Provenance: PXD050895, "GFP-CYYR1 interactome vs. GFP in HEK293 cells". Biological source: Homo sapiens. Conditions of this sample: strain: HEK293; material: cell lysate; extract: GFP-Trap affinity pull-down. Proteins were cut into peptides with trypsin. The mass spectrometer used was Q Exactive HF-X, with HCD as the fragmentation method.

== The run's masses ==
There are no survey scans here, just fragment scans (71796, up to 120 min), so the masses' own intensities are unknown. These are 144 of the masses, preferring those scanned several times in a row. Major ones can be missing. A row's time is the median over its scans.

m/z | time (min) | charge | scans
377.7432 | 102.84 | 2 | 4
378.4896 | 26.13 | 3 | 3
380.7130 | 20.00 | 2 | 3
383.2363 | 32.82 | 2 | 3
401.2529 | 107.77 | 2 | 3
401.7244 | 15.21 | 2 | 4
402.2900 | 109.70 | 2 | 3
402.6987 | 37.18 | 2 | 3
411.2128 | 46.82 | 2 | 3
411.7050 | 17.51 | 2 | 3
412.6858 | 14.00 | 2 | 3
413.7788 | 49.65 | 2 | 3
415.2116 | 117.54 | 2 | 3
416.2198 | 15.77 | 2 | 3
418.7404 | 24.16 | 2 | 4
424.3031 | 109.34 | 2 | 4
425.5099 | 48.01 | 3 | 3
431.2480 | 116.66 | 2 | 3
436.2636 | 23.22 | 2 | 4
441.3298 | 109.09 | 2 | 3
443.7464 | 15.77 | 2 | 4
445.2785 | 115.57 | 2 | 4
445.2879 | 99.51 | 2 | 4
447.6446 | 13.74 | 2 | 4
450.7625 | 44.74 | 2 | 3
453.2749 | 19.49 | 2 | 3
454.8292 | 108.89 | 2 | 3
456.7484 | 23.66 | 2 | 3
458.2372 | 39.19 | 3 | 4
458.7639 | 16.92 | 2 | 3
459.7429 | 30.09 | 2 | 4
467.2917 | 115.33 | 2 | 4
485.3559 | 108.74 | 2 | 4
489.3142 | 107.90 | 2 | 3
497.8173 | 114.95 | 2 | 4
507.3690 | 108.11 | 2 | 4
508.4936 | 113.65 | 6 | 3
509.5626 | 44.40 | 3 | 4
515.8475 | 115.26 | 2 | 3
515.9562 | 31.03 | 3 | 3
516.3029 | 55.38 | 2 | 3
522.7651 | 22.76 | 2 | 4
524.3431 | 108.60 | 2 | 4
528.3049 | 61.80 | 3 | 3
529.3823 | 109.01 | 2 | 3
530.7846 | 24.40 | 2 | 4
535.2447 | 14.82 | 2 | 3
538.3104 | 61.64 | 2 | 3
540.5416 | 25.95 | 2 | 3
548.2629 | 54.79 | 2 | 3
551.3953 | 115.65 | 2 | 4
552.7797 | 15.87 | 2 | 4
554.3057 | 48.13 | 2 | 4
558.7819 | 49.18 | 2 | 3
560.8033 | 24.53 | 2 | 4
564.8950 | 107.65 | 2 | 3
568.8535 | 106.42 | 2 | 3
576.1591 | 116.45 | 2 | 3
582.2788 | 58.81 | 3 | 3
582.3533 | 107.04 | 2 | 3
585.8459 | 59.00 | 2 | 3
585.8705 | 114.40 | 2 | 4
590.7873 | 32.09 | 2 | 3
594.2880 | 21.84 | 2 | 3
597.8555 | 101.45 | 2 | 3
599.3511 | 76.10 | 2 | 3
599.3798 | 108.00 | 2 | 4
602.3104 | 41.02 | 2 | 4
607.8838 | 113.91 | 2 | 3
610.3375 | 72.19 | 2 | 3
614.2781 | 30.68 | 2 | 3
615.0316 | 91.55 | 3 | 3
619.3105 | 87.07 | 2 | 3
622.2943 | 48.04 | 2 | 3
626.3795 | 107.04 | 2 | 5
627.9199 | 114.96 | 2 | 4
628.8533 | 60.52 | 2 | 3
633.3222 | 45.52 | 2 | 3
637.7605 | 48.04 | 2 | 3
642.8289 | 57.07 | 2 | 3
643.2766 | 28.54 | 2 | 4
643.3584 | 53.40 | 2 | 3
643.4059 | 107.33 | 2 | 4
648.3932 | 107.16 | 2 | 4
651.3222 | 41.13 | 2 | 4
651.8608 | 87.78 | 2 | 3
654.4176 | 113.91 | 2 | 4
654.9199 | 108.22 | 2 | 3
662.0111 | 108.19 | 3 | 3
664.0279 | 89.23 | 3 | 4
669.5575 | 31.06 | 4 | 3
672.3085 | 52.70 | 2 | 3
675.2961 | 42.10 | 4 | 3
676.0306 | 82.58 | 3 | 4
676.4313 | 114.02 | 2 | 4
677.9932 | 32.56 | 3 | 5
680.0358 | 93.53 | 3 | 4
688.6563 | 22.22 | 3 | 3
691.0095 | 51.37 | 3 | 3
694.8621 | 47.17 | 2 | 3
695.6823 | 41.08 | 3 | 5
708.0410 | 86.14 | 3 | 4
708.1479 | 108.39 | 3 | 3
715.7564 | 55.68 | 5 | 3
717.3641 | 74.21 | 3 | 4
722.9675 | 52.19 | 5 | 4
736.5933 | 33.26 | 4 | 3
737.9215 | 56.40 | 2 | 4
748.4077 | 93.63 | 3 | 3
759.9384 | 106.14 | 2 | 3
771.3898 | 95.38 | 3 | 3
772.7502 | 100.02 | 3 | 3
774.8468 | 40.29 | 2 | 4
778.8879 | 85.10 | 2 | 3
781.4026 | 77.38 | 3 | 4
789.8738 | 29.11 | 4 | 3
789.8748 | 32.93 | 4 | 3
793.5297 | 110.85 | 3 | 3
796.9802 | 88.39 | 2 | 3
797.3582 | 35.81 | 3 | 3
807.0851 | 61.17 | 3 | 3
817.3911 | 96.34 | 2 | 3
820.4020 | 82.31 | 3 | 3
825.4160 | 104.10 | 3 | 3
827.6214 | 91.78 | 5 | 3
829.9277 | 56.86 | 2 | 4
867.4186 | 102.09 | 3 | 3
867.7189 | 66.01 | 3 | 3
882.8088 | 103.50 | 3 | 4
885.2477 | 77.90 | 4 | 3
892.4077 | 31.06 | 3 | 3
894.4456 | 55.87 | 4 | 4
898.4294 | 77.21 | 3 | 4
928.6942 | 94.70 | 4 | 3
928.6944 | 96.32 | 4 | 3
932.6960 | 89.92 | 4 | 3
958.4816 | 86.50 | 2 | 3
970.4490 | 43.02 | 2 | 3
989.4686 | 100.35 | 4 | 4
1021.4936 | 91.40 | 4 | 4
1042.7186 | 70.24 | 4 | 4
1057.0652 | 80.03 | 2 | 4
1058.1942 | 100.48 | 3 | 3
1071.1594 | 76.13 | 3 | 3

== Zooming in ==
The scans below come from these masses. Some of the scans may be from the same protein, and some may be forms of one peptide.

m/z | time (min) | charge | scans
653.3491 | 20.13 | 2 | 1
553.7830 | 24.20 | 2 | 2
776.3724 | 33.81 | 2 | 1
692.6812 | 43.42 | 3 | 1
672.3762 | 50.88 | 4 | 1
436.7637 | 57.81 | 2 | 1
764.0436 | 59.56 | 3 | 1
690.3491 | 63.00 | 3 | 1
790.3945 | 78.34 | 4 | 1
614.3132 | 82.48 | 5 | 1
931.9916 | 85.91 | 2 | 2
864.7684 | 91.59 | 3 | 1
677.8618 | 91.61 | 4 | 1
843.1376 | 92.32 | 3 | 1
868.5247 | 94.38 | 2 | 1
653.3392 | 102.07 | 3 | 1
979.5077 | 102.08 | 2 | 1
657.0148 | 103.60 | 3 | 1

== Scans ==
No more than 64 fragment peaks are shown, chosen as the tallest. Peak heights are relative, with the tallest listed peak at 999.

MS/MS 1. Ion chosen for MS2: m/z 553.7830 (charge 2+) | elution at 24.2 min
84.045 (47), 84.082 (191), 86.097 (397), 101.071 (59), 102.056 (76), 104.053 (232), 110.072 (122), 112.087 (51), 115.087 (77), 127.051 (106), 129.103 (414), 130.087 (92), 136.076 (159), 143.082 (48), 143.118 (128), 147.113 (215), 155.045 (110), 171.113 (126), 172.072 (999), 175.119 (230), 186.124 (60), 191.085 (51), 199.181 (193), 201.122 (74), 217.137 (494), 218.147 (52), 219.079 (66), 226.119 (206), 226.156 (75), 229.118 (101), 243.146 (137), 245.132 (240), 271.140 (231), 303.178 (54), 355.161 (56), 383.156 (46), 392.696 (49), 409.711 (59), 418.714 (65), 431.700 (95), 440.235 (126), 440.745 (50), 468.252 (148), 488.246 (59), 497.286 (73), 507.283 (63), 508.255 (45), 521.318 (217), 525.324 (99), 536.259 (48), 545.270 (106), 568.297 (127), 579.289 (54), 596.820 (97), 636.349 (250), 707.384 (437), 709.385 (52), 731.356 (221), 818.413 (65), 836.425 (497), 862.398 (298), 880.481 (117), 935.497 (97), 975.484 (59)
Best hit: GNVEADAFRK (confident, 99%)
Annotation:
147.11 → y1
521.32 → y4
636.35 → y5
707.38 → y6
836.43 → y7
418.71 → y7^2
935.50 → y8
468.25 → y8^2
172.07 → b2
271.14 → b3
129.10 → y1-H2O
130.09 → y1-NH3
818.41 → y7-H2O
409.71 → y7-H2O^2
155.05 → b2-NH3
383.16 → b4-NH3
243.15 → a3
545.27 → precursor-NH3^2
84.05 → imm E-H2O
84.08 → imm K-NH3
102.06 → imm E
112.09 → imm R-NH3

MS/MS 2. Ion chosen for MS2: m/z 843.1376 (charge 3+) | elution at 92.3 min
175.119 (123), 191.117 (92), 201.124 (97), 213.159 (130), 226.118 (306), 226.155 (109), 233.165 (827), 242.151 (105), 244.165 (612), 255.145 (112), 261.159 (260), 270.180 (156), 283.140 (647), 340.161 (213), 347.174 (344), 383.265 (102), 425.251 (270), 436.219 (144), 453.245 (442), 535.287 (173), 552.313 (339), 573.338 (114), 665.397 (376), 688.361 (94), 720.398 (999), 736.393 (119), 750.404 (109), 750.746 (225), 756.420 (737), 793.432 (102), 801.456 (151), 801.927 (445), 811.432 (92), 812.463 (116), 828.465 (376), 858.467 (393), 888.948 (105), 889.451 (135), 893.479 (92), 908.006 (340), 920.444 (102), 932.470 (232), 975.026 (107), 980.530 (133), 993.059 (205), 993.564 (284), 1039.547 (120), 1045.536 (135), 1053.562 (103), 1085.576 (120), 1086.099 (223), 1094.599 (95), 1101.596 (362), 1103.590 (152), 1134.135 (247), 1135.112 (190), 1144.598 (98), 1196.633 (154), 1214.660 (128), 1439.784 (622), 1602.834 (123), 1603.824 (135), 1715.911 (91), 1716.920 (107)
Best hit: FLPGQGLVLYPQIGDKLDIICPK (confident, 99%)
Annotation:
244.17 → y2
347.17 → y3
573.34 → y5
688.36 → y6
801.46 → y7
1101.60 → y10
1214.66 → y11
1439.78 → y13
720.40 → y13^2
1602.83 → y14
801.93 → y14^2
1715.91 → y15
858.47 → y15^2
908.01 → y16^2
993.06 → y18^2
1134.14 → y21^2
756.42 → y21^3
261.16 → b2
812.46 → b8
226.16 → y2-H2O
233.17 → a2
213.16 → internal-LV
226.12 → internal-PQ
242.15 → internal-QI
270.18 → internal-GLV
283.14 → internal-PGQ
340.16 → internal-PGQG
383.27 → internal-GLVL
453.25 → internal-PGQGL
552.31 → internal-PGQGLV
993.56 → y18^2+i
1603.82 → y14+i
1716.92 → y15+i

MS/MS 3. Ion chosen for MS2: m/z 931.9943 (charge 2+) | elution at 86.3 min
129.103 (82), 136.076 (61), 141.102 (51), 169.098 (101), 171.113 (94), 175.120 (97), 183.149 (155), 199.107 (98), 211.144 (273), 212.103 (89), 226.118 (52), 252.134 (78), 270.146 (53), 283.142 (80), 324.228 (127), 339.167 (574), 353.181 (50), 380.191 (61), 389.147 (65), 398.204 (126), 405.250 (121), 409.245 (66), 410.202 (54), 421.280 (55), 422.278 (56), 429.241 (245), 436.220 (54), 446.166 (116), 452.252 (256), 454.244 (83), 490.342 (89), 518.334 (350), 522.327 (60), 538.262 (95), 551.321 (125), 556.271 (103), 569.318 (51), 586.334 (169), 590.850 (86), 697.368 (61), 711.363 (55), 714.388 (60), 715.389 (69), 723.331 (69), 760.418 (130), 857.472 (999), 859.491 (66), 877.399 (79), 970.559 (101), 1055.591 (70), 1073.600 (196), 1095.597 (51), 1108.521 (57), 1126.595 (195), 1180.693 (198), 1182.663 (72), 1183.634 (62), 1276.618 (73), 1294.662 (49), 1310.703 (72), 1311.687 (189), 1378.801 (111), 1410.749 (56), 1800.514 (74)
Best hit: GLLEGDYEVVVSTGVLGR (tentative, 60%); else other (tentative, 40%)
Annotation:
175.12 → y1
697.37 → y13^2
171.11 → b2
877.40 → b8
452.25 → b5-H2O
136.08 → imm Y

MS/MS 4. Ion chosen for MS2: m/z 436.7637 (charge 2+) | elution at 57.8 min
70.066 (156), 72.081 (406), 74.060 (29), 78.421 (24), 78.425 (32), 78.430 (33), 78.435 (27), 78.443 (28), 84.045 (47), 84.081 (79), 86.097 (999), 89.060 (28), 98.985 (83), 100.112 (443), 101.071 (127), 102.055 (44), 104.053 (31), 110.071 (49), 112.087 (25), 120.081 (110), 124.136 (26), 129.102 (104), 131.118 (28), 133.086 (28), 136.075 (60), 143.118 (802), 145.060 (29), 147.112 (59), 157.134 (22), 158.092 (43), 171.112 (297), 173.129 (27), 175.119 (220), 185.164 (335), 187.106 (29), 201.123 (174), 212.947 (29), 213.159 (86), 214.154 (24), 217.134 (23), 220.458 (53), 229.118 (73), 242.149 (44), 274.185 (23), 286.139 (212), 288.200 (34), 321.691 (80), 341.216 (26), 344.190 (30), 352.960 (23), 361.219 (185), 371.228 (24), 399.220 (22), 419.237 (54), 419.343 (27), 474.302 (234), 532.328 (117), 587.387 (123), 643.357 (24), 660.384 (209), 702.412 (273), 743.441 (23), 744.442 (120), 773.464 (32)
Best hit: GLDLISVR (confident, 99%)
Annotation:
175.12 → y1
274.19 → y2
361.22 → y3
474.30 → y4
587.39 → y5
702.41 → y6
171.11 → b2
286.14 → b3
399.22 → b4
158.09 → y1-NH3
344.19 → y3-NH3
143.12 → a2
371.23 → a4
173.13 → internal-IS-CO
187.11 → internal-SV
201.12 → internal-IS
229.12 → internal-LD
72.08 → imm V
86.10 → imm L/I
112.09 → imm R-NH3
Another precursor seems to contribute: VLQLMLR (2+, m/z 436.77): b2 213.16, y2 288.20, b3 341.22, y4 532.33, y5 660.38, y6 773.46

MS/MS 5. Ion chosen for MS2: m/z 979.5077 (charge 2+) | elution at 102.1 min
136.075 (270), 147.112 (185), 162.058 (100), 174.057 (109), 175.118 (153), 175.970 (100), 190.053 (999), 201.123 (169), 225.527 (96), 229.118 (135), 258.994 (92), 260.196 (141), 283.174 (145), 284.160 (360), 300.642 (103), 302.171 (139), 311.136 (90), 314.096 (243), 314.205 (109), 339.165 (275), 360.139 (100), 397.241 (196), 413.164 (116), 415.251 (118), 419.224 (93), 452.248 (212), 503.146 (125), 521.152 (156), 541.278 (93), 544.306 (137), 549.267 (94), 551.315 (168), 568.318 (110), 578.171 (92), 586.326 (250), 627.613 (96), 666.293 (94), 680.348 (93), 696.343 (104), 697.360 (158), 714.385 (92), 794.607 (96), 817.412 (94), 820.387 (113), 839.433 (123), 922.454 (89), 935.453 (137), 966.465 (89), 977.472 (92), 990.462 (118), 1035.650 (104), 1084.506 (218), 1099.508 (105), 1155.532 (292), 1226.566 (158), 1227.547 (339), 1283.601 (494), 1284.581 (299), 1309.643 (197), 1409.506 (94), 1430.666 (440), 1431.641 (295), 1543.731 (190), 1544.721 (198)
Best hit: ISTILFGAAYTCLEAATGR (confident, 99%)
Annotation:
175.12 → y1
820.39 → y8
1084.51 → y10
1155.53 → y11
1226.57 → y12
1283.60 → y13
1430.67 → y14
1543.73 → y15
201.12 → b2
302.17 → b3
415.25 → b4
284.16 → b3-H2O
397.24 → b4-H2O
136.08 → imm Y

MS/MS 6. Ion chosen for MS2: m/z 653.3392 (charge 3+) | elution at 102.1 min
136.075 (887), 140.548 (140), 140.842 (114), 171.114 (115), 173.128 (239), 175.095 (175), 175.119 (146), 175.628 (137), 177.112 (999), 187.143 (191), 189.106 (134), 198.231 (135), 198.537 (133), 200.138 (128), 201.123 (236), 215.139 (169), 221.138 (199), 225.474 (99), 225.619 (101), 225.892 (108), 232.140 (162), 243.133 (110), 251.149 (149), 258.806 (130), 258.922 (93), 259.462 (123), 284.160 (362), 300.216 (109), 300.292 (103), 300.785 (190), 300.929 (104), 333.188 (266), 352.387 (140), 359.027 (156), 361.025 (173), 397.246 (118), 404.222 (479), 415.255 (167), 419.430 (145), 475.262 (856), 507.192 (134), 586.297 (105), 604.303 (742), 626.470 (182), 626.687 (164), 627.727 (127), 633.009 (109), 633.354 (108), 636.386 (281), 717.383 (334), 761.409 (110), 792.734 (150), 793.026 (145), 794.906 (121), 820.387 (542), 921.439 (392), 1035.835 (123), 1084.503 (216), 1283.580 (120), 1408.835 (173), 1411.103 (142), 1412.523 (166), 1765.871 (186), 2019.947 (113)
Same neutral mass as scan 5, in a different charge state and at about the same time. Shared peaks include scan 5's b2, b4, y1, y8, y10 and y13.
Best hit: ISTILFGAAYTCLEAATGR (confident, 99%)
Annotation:
175.12 → y1
232.14 → y2
333.19 → y3
404.22 → y4
475.26 → y5
604.30 → y6
717.38 → y7
820.39 → y8
921.44 → y9
1084.50 → y10
1283.58 → y13
201.12 → b2
415.26 → b4
586.30 → y6-H2O
284.16 → b3-H2O
397.25 → b4-H2O
1765.87 → b18-H2O
173.13 → a2
187.14 → internal-TI-CO
215.14 → internal-TI
243.13 → internal-LE
136.08 → imm Y

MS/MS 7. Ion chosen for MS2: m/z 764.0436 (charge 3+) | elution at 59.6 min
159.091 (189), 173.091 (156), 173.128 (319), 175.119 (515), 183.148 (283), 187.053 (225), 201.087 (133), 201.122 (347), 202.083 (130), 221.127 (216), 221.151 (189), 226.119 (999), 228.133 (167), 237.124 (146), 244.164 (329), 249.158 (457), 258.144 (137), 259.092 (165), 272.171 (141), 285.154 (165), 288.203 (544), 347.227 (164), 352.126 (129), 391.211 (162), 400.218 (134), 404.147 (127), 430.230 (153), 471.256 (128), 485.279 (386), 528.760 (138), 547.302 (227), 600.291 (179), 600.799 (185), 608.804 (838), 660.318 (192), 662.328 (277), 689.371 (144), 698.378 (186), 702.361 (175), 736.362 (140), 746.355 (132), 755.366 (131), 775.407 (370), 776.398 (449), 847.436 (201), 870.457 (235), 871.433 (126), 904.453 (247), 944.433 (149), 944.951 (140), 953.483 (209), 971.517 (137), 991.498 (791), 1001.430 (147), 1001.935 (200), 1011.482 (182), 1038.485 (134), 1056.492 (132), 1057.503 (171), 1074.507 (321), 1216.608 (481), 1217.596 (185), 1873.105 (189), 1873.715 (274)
Best hit: DKGGINLTATCPQSELDAETVK (confident, 99%)
Annotation:
347.23 → y3
547.30 → y5
662.33 → y6
775.41 → y7
904.45 → y8
991.50 → y9
1216.61 → y11
608.80 → y11^2
660.32 → y12^2
746.36 → y14^2
471.26 → b5
698.38 → b7
400.22 → b8^2
870.46 → b9
971.52 → b10
1074.51 → b11
600.29 → y11-NH3^2
226.12 → b2-H2O
391.21 → b8-H2O^2
953.48 → b10-H2O
1056.49 → b11-H2O
1057.50 → b11-NH3
528.76 → b11-H2O^2
173.09 → internal-TA
173.13 → internal-TV-CO
201.09 → internal-AE
201.12 → internal-TV
228.13 → internal-IN
285.15 → internal-GIN
600.80 → y11-NH3^2+i

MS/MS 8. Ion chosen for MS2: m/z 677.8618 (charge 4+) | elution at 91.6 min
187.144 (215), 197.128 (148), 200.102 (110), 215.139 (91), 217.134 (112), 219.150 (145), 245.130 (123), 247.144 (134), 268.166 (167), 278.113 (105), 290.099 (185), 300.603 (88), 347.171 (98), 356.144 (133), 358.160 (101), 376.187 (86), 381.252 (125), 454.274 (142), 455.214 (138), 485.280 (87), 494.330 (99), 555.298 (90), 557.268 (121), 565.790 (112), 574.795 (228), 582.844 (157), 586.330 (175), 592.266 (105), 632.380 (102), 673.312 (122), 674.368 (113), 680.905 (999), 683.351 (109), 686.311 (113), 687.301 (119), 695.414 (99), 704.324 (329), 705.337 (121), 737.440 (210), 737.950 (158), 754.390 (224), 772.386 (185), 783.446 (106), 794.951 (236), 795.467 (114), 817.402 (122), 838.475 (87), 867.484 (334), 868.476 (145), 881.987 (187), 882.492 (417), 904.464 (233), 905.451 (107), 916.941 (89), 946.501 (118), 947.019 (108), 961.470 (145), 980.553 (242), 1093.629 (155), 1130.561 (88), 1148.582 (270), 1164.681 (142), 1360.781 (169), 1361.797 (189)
Best hit: QAFLDELESSDLPVALLLAQHKDR (confident, 99%)
Annotation:
555.30 → y4
683.35 → y5
754.39 → y6
867.48 → y7
980.55 → y8
1093.63 → y9
1164.68 → y10
582.84 → y10^2
632.38 → y11^2
1360.78 → y12
680.91 → y12^2
454.27 → y12^3
737.44 → y13^2
794.95 → y14^2
838.48 → y15^2
881.99 → y16^2
946.50 → y17^2
200.10 → b2
347.17 → b3
704.32 → b6
817.40 → b7
557.27 → b5-H2O
686.31 → b6-H2O
687.30 → b6-NH3
197.13 → internal-PV
268.17 → internal-PVA
290.10 → internal-SSD
358.16 → internal-LDE
376.19 → internal-FLD
494.33 → internal-PVALL

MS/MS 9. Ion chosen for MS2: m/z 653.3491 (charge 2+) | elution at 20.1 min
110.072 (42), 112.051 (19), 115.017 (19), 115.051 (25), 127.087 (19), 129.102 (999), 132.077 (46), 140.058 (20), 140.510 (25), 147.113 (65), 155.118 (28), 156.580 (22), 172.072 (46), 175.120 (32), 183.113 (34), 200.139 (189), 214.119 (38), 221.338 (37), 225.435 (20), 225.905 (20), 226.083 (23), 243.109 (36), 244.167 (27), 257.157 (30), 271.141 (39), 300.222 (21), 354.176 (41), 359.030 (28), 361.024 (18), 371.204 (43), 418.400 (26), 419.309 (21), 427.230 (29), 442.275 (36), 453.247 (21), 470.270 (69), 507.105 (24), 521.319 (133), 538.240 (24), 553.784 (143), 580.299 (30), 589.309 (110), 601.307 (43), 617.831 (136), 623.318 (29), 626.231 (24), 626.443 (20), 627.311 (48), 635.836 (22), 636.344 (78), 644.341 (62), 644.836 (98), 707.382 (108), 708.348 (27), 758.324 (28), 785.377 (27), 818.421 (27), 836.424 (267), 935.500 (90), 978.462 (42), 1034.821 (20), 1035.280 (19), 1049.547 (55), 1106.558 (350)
Relative to scan 1, the neutral mass is about 199.13 Da heavier. The peaks in common include that scan's y1, y4, y5, y6, y7 and y8. Moved by the same mass: scan 1's b2 to 371.20 (b4 here), b3 to 470.27 (b5 here).
Best hit: AKGNVEADAFRK (confident, 99%)
Annotation:
147.11 → y1
521.32 → y4
636.34 → y5
707.38 → y6
836.42 → y7
935.50 → y8
1049.55 → y9
1106.56 → y10
553.78 → y10^2
617.83 → y11^2
200.14 → b2
257.16 → b3
371.20 → b4
470.27 → b5
785.38 → b8
580.30 → b11^2
129.10 → y1-H2O
818.42 → y7-H2O
183.11 → b2-NH3
354.18 → b4-NH3
453.25 → b5-NH3
442.28 → a5
644.34 → precursor-H2O^2
644.84 → precursor-NH3^2
172.07 → internal-GN
214.12 → internal-NV
271.14 → internal-GNV

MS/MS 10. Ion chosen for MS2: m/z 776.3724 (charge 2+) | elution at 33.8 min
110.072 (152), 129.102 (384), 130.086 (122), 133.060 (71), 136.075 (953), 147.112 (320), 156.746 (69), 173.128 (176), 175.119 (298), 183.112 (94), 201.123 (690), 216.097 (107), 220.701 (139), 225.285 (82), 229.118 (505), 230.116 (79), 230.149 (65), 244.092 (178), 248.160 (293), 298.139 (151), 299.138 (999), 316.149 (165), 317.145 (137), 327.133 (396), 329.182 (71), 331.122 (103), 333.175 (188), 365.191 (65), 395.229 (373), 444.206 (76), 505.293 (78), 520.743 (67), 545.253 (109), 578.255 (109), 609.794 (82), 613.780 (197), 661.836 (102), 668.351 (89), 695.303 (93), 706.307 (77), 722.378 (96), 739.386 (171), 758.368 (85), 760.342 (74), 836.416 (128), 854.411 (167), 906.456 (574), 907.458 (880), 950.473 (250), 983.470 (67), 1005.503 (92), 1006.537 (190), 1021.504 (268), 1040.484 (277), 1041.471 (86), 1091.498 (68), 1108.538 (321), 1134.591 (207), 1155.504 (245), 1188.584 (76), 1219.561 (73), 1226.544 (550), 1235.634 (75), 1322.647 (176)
Best hit: LSDQSANNNNVFTK (confident, 99%)
Annotation:
147.11 → y1
248.16 → y2
395.23 → y3
722.38 → y6
836.42 → y7
950.47 → y8
1021.50 → y9
1108.54 → y10
201.12 → b2
316.15 → b3
444.21 → b4
129.10 → y1-H2O
130.09 → y1-NH3
230.15 → y2-H2O
1091.50 → y10-NH3
1219.56 → y11-NH3
609.79 → y11-H2O^2
183.11 → b2-H2O
298.14 → b3-H2O
173.13 → a2
331.12 → internal-SDQ

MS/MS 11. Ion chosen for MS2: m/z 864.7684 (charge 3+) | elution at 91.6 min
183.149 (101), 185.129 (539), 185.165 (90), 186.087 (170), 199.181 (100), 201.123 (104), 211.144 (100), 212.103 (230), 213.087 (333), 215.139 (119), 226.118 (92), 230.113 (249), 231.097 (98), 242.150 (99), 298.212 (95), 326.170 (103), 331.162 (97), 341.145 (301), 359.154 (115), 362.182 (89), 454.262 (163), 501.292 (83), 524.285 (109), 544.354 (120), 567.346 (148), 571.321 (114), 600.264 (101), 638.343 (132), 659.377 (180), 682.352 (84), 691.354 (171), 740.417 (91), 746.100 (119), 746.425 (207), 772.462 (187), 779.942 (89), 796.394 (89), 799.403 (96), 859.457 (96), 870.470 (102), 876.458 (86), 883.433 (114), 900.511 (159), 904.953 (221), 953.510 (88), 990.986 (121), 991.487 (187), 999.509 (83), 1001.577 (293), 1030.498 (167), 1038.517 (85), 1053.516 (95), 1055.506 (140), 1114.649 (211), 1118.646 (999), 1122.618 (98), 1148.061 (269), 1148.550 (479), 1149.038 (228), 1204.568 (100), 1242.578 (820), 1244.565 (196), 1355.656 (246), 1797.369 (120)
Best hit: ALIGQEGDPDLKLPDFSYCILER (fairly confident, 90%)
Annotation:
796.39 → y6
883.43 → y7
1030.50 → y8
1242.58 → y10
1355.66 → y11
904.95 → y15^2
990.99 → y17^2
1055.51 → y18^2
1148.06 → y20^2
185.13 → b2
298.21 → b3
326.17 → internal-PDL
454.26 → internal-PDLK
567.35 → internal-PDLKL
991.49 → y17^2+i

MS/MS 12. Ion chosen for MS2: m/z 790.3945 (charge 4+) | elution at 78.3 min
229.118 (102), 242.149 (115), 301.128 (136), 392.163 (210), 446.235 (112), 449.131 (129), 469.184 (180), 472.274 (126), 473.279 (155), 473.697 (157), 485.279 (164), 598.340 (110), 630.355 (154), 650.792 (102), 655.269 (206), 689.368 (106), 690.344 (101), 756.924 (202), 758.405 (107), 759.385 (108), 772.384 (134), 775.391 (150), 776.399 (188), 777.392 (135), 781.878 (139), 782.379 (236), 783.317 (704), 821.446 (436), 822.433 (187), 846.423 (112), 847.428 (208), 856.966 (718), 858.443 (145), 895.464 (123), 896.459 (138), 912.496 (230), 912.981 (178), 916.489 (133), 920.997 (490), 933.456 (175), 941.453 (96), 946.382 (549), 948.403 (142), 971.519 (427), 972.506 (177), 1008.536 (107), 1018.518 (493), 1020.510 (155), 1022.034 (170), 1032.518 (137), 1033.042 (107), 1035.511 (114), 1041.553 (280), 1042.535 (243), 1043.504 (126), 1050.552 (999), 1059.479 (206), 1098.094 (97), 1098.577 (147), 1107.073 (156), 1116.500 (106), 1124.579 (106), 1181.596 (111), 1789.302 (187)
Best hit: HMEAWQYLGTTQAENEQELLAISALRR (fairly confident, 90%)
Annotation:
756.92 → y13^2
821.45 → y14^2
856.97 → y15^2
921.00 → y16^2
971.52 → y17^2
1022.03 → y18^2
1050.55 → y19^2
469.18 → b4
655.27 → b5
783.32 → b6
392.16 → b6^2
946.38 → b7
473.70 → b7^2
1059.48 → b8
1116.50 → b9
912.50 → y16-NH3^2
1041.55 → y19-H2O^2
1098.09 → y20-H2O^2
1098.58 → y20-NH3^2
650.79 → b11-H2O^2

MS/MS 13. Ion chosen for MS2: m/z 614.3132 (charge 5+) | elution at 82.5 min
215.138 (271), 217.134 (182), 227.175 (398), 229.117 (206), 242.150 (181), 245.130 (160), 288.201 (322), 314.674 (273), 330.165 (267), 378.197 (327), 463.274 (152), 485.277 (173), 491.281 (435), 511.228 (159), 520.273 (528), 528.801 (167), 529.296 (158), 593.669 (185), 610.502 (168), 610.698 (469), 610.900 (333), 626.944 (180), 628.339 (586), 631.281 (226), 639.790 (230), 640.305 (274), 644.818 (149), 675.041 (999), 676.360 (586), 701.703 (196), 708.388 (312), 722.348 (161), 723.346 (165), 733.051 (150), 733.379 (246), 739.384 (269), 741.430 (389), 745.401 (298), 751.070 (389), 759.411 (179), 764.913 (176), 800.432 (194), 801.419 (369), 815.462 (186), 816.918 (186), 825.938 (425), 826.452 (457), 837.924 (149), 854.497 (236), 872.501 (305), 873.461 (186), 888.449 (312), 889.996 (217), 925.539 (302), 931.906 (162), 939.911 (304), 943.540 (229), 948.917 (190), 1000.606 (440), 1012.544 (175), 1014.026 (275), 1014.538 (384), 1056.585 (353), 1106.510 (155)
Best hit: KCNEVKDDDLFHSYTTIMALIHLGSSK with an M+2 precursor (fairly confident, 90%)
Annotation:
378.20 → y4
491.28 → y5
628.34 → y6
314.67 → y6^2
741.43 → y7
854.50 → y8
925.54 → y9
463.27 → y9^2
1056.59 → y10
528.80 → y10^2
511.23 → b13^3
948.92 → b16^2
1106.51 → b19^2
759.41 → y14-NH3^2
939.91 → b16-H2O^2
610.50 → precursor-NH3^5
610.70 → precursor-NH3^5+i
610.90 → precursor-NH3^5+2i

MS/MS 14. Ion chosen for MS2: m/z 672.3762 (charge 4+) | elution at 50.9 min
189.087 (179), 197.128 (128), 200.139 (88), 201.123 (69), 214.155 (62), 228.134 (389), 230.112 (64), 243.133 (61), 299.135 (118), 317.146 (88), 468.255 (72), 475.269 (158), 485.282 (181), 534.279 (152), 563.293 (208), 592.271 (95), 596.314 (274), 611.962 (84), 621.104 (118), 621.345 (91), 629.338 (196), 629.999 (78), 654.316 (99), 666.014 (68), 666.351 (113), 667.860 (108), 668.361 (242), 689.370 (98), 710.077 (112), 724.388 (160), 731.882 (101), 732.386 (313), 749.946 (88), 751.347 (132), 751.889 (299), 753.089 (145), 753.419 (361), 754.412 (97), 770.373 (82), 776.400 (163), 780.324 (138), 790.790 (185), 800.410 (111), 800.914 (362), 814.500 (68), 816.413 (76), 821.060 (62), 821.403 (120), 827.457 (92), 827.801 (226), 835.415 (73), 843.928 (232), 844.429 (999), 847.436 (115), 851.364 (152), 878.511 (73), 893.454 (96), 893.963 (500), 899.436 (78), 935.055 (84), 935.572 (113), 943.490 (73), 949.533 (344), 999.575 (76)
Best hit: STQLEMQLEKPKPVKPVTFSTGIK (fairly confident, 90%)
Annotation:
753.42 → y7
949.53 → y9
475.27 → y9^2
749.95 → y14^2
878.51 → y16^2
935.06 → y17^2
710.08 → y19^3
753.09 → y20^3
790.79 → y21^3
189.09 → b2
317.15 → b3
201.12 → y4-NH3^2
299.14 → b3-H2O

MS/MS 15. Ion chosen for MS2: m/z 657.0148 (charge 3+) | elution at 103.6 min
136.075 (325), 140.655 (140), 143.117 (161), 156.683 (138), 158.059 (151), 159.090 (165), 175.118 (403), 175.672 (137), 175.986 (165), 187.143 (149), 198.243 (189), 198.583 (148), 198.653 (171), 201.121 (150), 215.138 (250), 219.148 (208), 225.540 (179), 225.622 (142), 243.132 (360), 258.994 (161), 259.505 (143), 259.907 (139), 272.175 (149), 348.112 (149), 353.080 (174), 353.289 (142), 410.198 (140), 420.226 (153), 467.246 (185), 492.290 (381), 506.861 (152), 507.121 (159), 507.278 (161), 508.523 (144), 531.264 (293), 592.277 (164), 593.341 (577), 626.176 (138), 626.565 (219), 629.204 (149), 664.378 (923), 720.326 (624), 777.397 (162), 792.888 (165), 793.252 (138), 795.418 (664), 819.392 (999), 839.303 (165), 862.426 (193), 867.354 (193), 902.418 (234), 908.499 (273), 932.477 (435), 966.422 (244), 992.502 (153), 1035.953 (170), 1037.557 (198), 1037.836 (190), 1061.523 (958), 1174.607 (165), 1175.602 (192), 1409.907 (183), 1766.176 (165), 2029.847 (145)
Best hit: RATFDEVLELMATGFLR (confident, 99%)
Annotation:
175.12 → y1
492.29 → y4
593.34 → y5
664.38 → y6
795.42 → y7
908.50 → y8
1037.56 → y9
720.33 → b6
819.39 → b7
410.20 → b7^2
932.48 → b8
1061.52 → b9
531.26 → b9^2
1174.61 → b10
777.40 → y7-H2O
862.43 → y15-H2O^2
215.14 → internal-LE-CO
243.13 → internal-LE
1175.60 → b10+i

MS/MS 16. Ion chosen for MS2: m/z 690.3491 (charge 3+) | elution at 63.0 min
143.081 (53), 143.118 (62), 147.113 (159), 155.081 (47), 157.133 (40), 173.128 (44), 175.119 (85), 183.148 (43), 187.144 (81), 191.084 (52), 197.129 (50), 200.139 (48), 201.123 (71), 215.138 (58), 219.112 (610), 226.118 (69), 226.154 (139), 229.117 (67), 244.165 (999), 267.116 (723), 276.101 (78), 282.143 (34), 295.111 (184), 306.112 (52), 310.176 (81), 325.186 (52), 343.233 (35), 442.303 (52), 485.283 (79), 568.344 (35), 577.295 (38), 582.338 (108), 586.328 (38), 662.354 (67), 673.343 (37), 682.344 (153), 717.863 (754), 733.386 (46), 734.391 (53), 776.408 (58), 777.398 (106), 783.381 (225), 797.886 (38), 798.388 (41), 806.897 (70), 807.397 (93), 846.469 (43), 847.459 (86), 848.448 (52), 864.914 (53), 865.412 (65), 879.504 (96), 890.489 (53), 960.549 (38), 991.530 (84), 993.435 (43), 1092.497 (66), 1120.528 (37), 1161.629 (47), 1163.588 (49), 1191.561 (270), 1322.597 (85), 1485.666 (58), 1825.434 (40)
Best hit: not identified

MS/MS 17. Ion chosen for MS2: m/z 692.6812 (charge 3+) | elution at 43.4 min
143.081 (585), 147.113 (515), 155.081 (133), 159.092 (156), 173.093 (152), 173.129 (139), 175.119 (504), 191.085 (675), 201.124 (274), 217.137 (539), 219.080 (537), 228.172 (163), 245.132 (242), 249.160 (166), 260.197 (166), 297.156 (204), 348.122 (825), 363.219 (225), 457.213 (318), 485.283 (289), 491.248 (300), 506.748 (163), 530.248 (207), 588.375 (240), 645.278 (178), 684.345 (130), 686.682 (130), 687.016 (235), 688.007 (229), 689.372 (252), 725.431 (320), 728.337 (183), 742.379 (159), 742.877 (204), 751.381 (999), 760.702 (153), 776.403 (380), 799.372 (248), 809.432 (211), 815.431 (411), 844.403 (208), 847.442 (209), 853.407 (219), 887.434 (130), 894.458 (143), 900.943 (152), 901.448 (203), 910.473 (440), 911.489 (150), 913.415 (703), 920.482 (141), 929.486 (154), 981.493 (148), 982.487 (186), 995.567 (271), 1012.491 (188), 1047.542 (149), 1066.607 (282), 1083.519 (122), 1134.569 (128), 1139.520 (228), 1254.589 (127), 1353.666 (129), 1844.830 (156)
Best hit: SMEVKPAQASHTNYLLMR (confident, 99%)
Annotation:
175.12 → y1
809.43 → y6
910.47 → y7
1047.54 → y8
1134.57 → y9
751.38 → y13^2
815.43 → y14^2
929.49 → y16^2
219.08 → b2
348.12 → b3
742.38 → y13-H2O^2
920.48 → y16-H2O^2
506.75 → b10-NH3^2
191.09 → a2
686.68 → precursor-H2O^3
297.16 → internal-PAQ
687.02 → precursor-H2O^3+i
742.88 → y13-H2O^2+i
Another precursor seems to contribute: IMRPDDANVAGNVHGGTILK (3+, m/z 693.37): y1 147.11, b2 245.13, y2 260.20, y6 588.38, y7 725.43, b6 728.34, b7 799.37, b8 913.42, y10 995.57, b9 1012.49, y11 1066.61, b10 1083.52, b12 1254.59, b13 1353.67

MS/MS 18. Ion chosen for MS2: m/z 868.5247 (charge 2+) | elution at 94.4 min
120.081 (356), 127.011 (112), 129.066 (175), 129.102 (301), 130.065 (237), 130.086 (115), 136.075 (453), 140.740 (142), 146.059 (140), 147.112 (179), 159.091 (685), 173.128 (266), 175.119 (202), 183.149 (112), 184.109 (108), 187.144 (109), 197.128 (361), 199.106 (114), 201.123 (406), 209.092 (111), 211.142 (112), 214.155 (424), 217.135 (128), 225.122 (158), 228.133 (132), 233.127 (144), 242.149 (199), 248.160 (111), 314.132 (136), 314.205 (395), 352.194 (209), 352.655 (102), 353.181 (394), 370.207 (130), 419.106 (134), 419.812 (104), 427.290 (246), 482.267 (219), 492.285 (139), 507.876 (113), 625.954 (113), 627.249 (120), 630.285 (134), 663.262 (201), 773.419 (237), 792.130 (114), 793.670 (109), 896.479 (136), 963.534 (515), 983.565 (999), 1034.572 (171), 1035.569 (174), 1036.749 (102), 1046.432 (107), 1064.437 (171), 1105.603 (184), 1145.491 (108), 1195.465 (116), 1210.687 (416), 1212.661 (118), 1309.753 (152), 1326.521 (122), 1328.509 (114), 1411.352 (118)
Best hit: TVLLVGGLPLPPQLYR (fairly confident, 90%)
Annotation:
175.12 → y1
773.42 → y6
983.57 → y8
492.29 → y8^2
1210.69 → y11
1309.75 → y12
201.12 → b2
314.21 → b3
427.29 → b4
173.13 → a2
228.13 → internal-GGL
136.08 → imm Y

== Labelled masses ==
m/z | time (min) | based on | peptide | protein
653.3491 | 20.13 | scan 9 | AKGNVEADAFRK | FBXO22
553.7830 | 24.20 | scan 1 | GNVEADAFRK | FBXO22
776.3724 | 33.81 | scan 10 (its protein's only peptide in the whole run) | LSDQSANNNNVFTK | TAX1BP1 (rests on one peptide)
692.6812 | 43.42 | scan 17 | SMEVKPAQASHTNYLLMR | GTF3C1
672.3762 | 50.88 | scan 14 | STQLEMQLEKPKPVKPVTFSTGIK | MNAT1
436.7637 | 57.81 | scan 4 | GLDLISVR | DDX59
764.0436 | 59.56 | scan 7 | DKGGINLTATCPQSELDAETVK | DRG1
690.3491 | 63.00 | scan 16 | not assigned | -
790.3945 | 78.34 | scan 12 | HMEAWQYLGTTQAENEQELLAISALRR | PEX5
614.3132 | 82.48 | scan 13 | KCNEVKDDDLFHSYTTIMALIHLGSSK with an M+2 precursor | FBXO22
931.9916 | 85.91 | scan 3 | GLLEGDYEVVVSTGVLGR (uncertain) | DDX59, if the peptide is right
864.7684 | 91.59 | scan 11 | ALIGQEGDPDLKLPDFSYCILER | GTF3C1
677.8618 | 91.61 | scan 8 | QAFLDELESSDLPVALLLAQHKDR | MNAT1
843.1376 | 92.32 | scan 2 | FLPGQGLVLYPQIGDKLDIICPK | EFNB2
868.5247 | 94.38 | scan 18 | TVLLVGGLPLPPQLYR | DDX59
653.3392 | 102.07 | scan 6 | ISTILFGAAYTCLEAATGR | RNPEP
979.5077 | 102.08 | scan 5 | ISTILFGAAYTCLEAATGR | RNPEP
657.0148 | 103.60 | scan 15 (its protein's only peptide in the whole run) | RATFDEVLELMATGFLR | HEATR5B (rests on one peptide)

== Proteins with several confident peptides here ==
- Scans 1, 9 and 13: 3 peptides of F-box only protein 22 (FBXO22, Q8NEZ5). These scans cover residues 336-347 and 377-403 of its 403 residues.
- Scans 4 and 18: 2 peptides of Probable ATP-dependent RNA helicase DDX59 (DDX59, Q5T1V6). These scans cover residues 303-318 and 508-515 of its 619 residues. Scan 3 may belong here too.
- Scans 8 and 14: 2 peptides of CDK-activating kinase assembly factor MAT1 (MNAT1, P51948). These scans cover residues 181-228 of its 309 residues.
- Scans 11 and 17: 2 peptides of General transcription factor 3C polypeptide 1 (GTF3C1, Q12789). These scans cover residues 161-183 and 1632-1649 of its 2109 residues.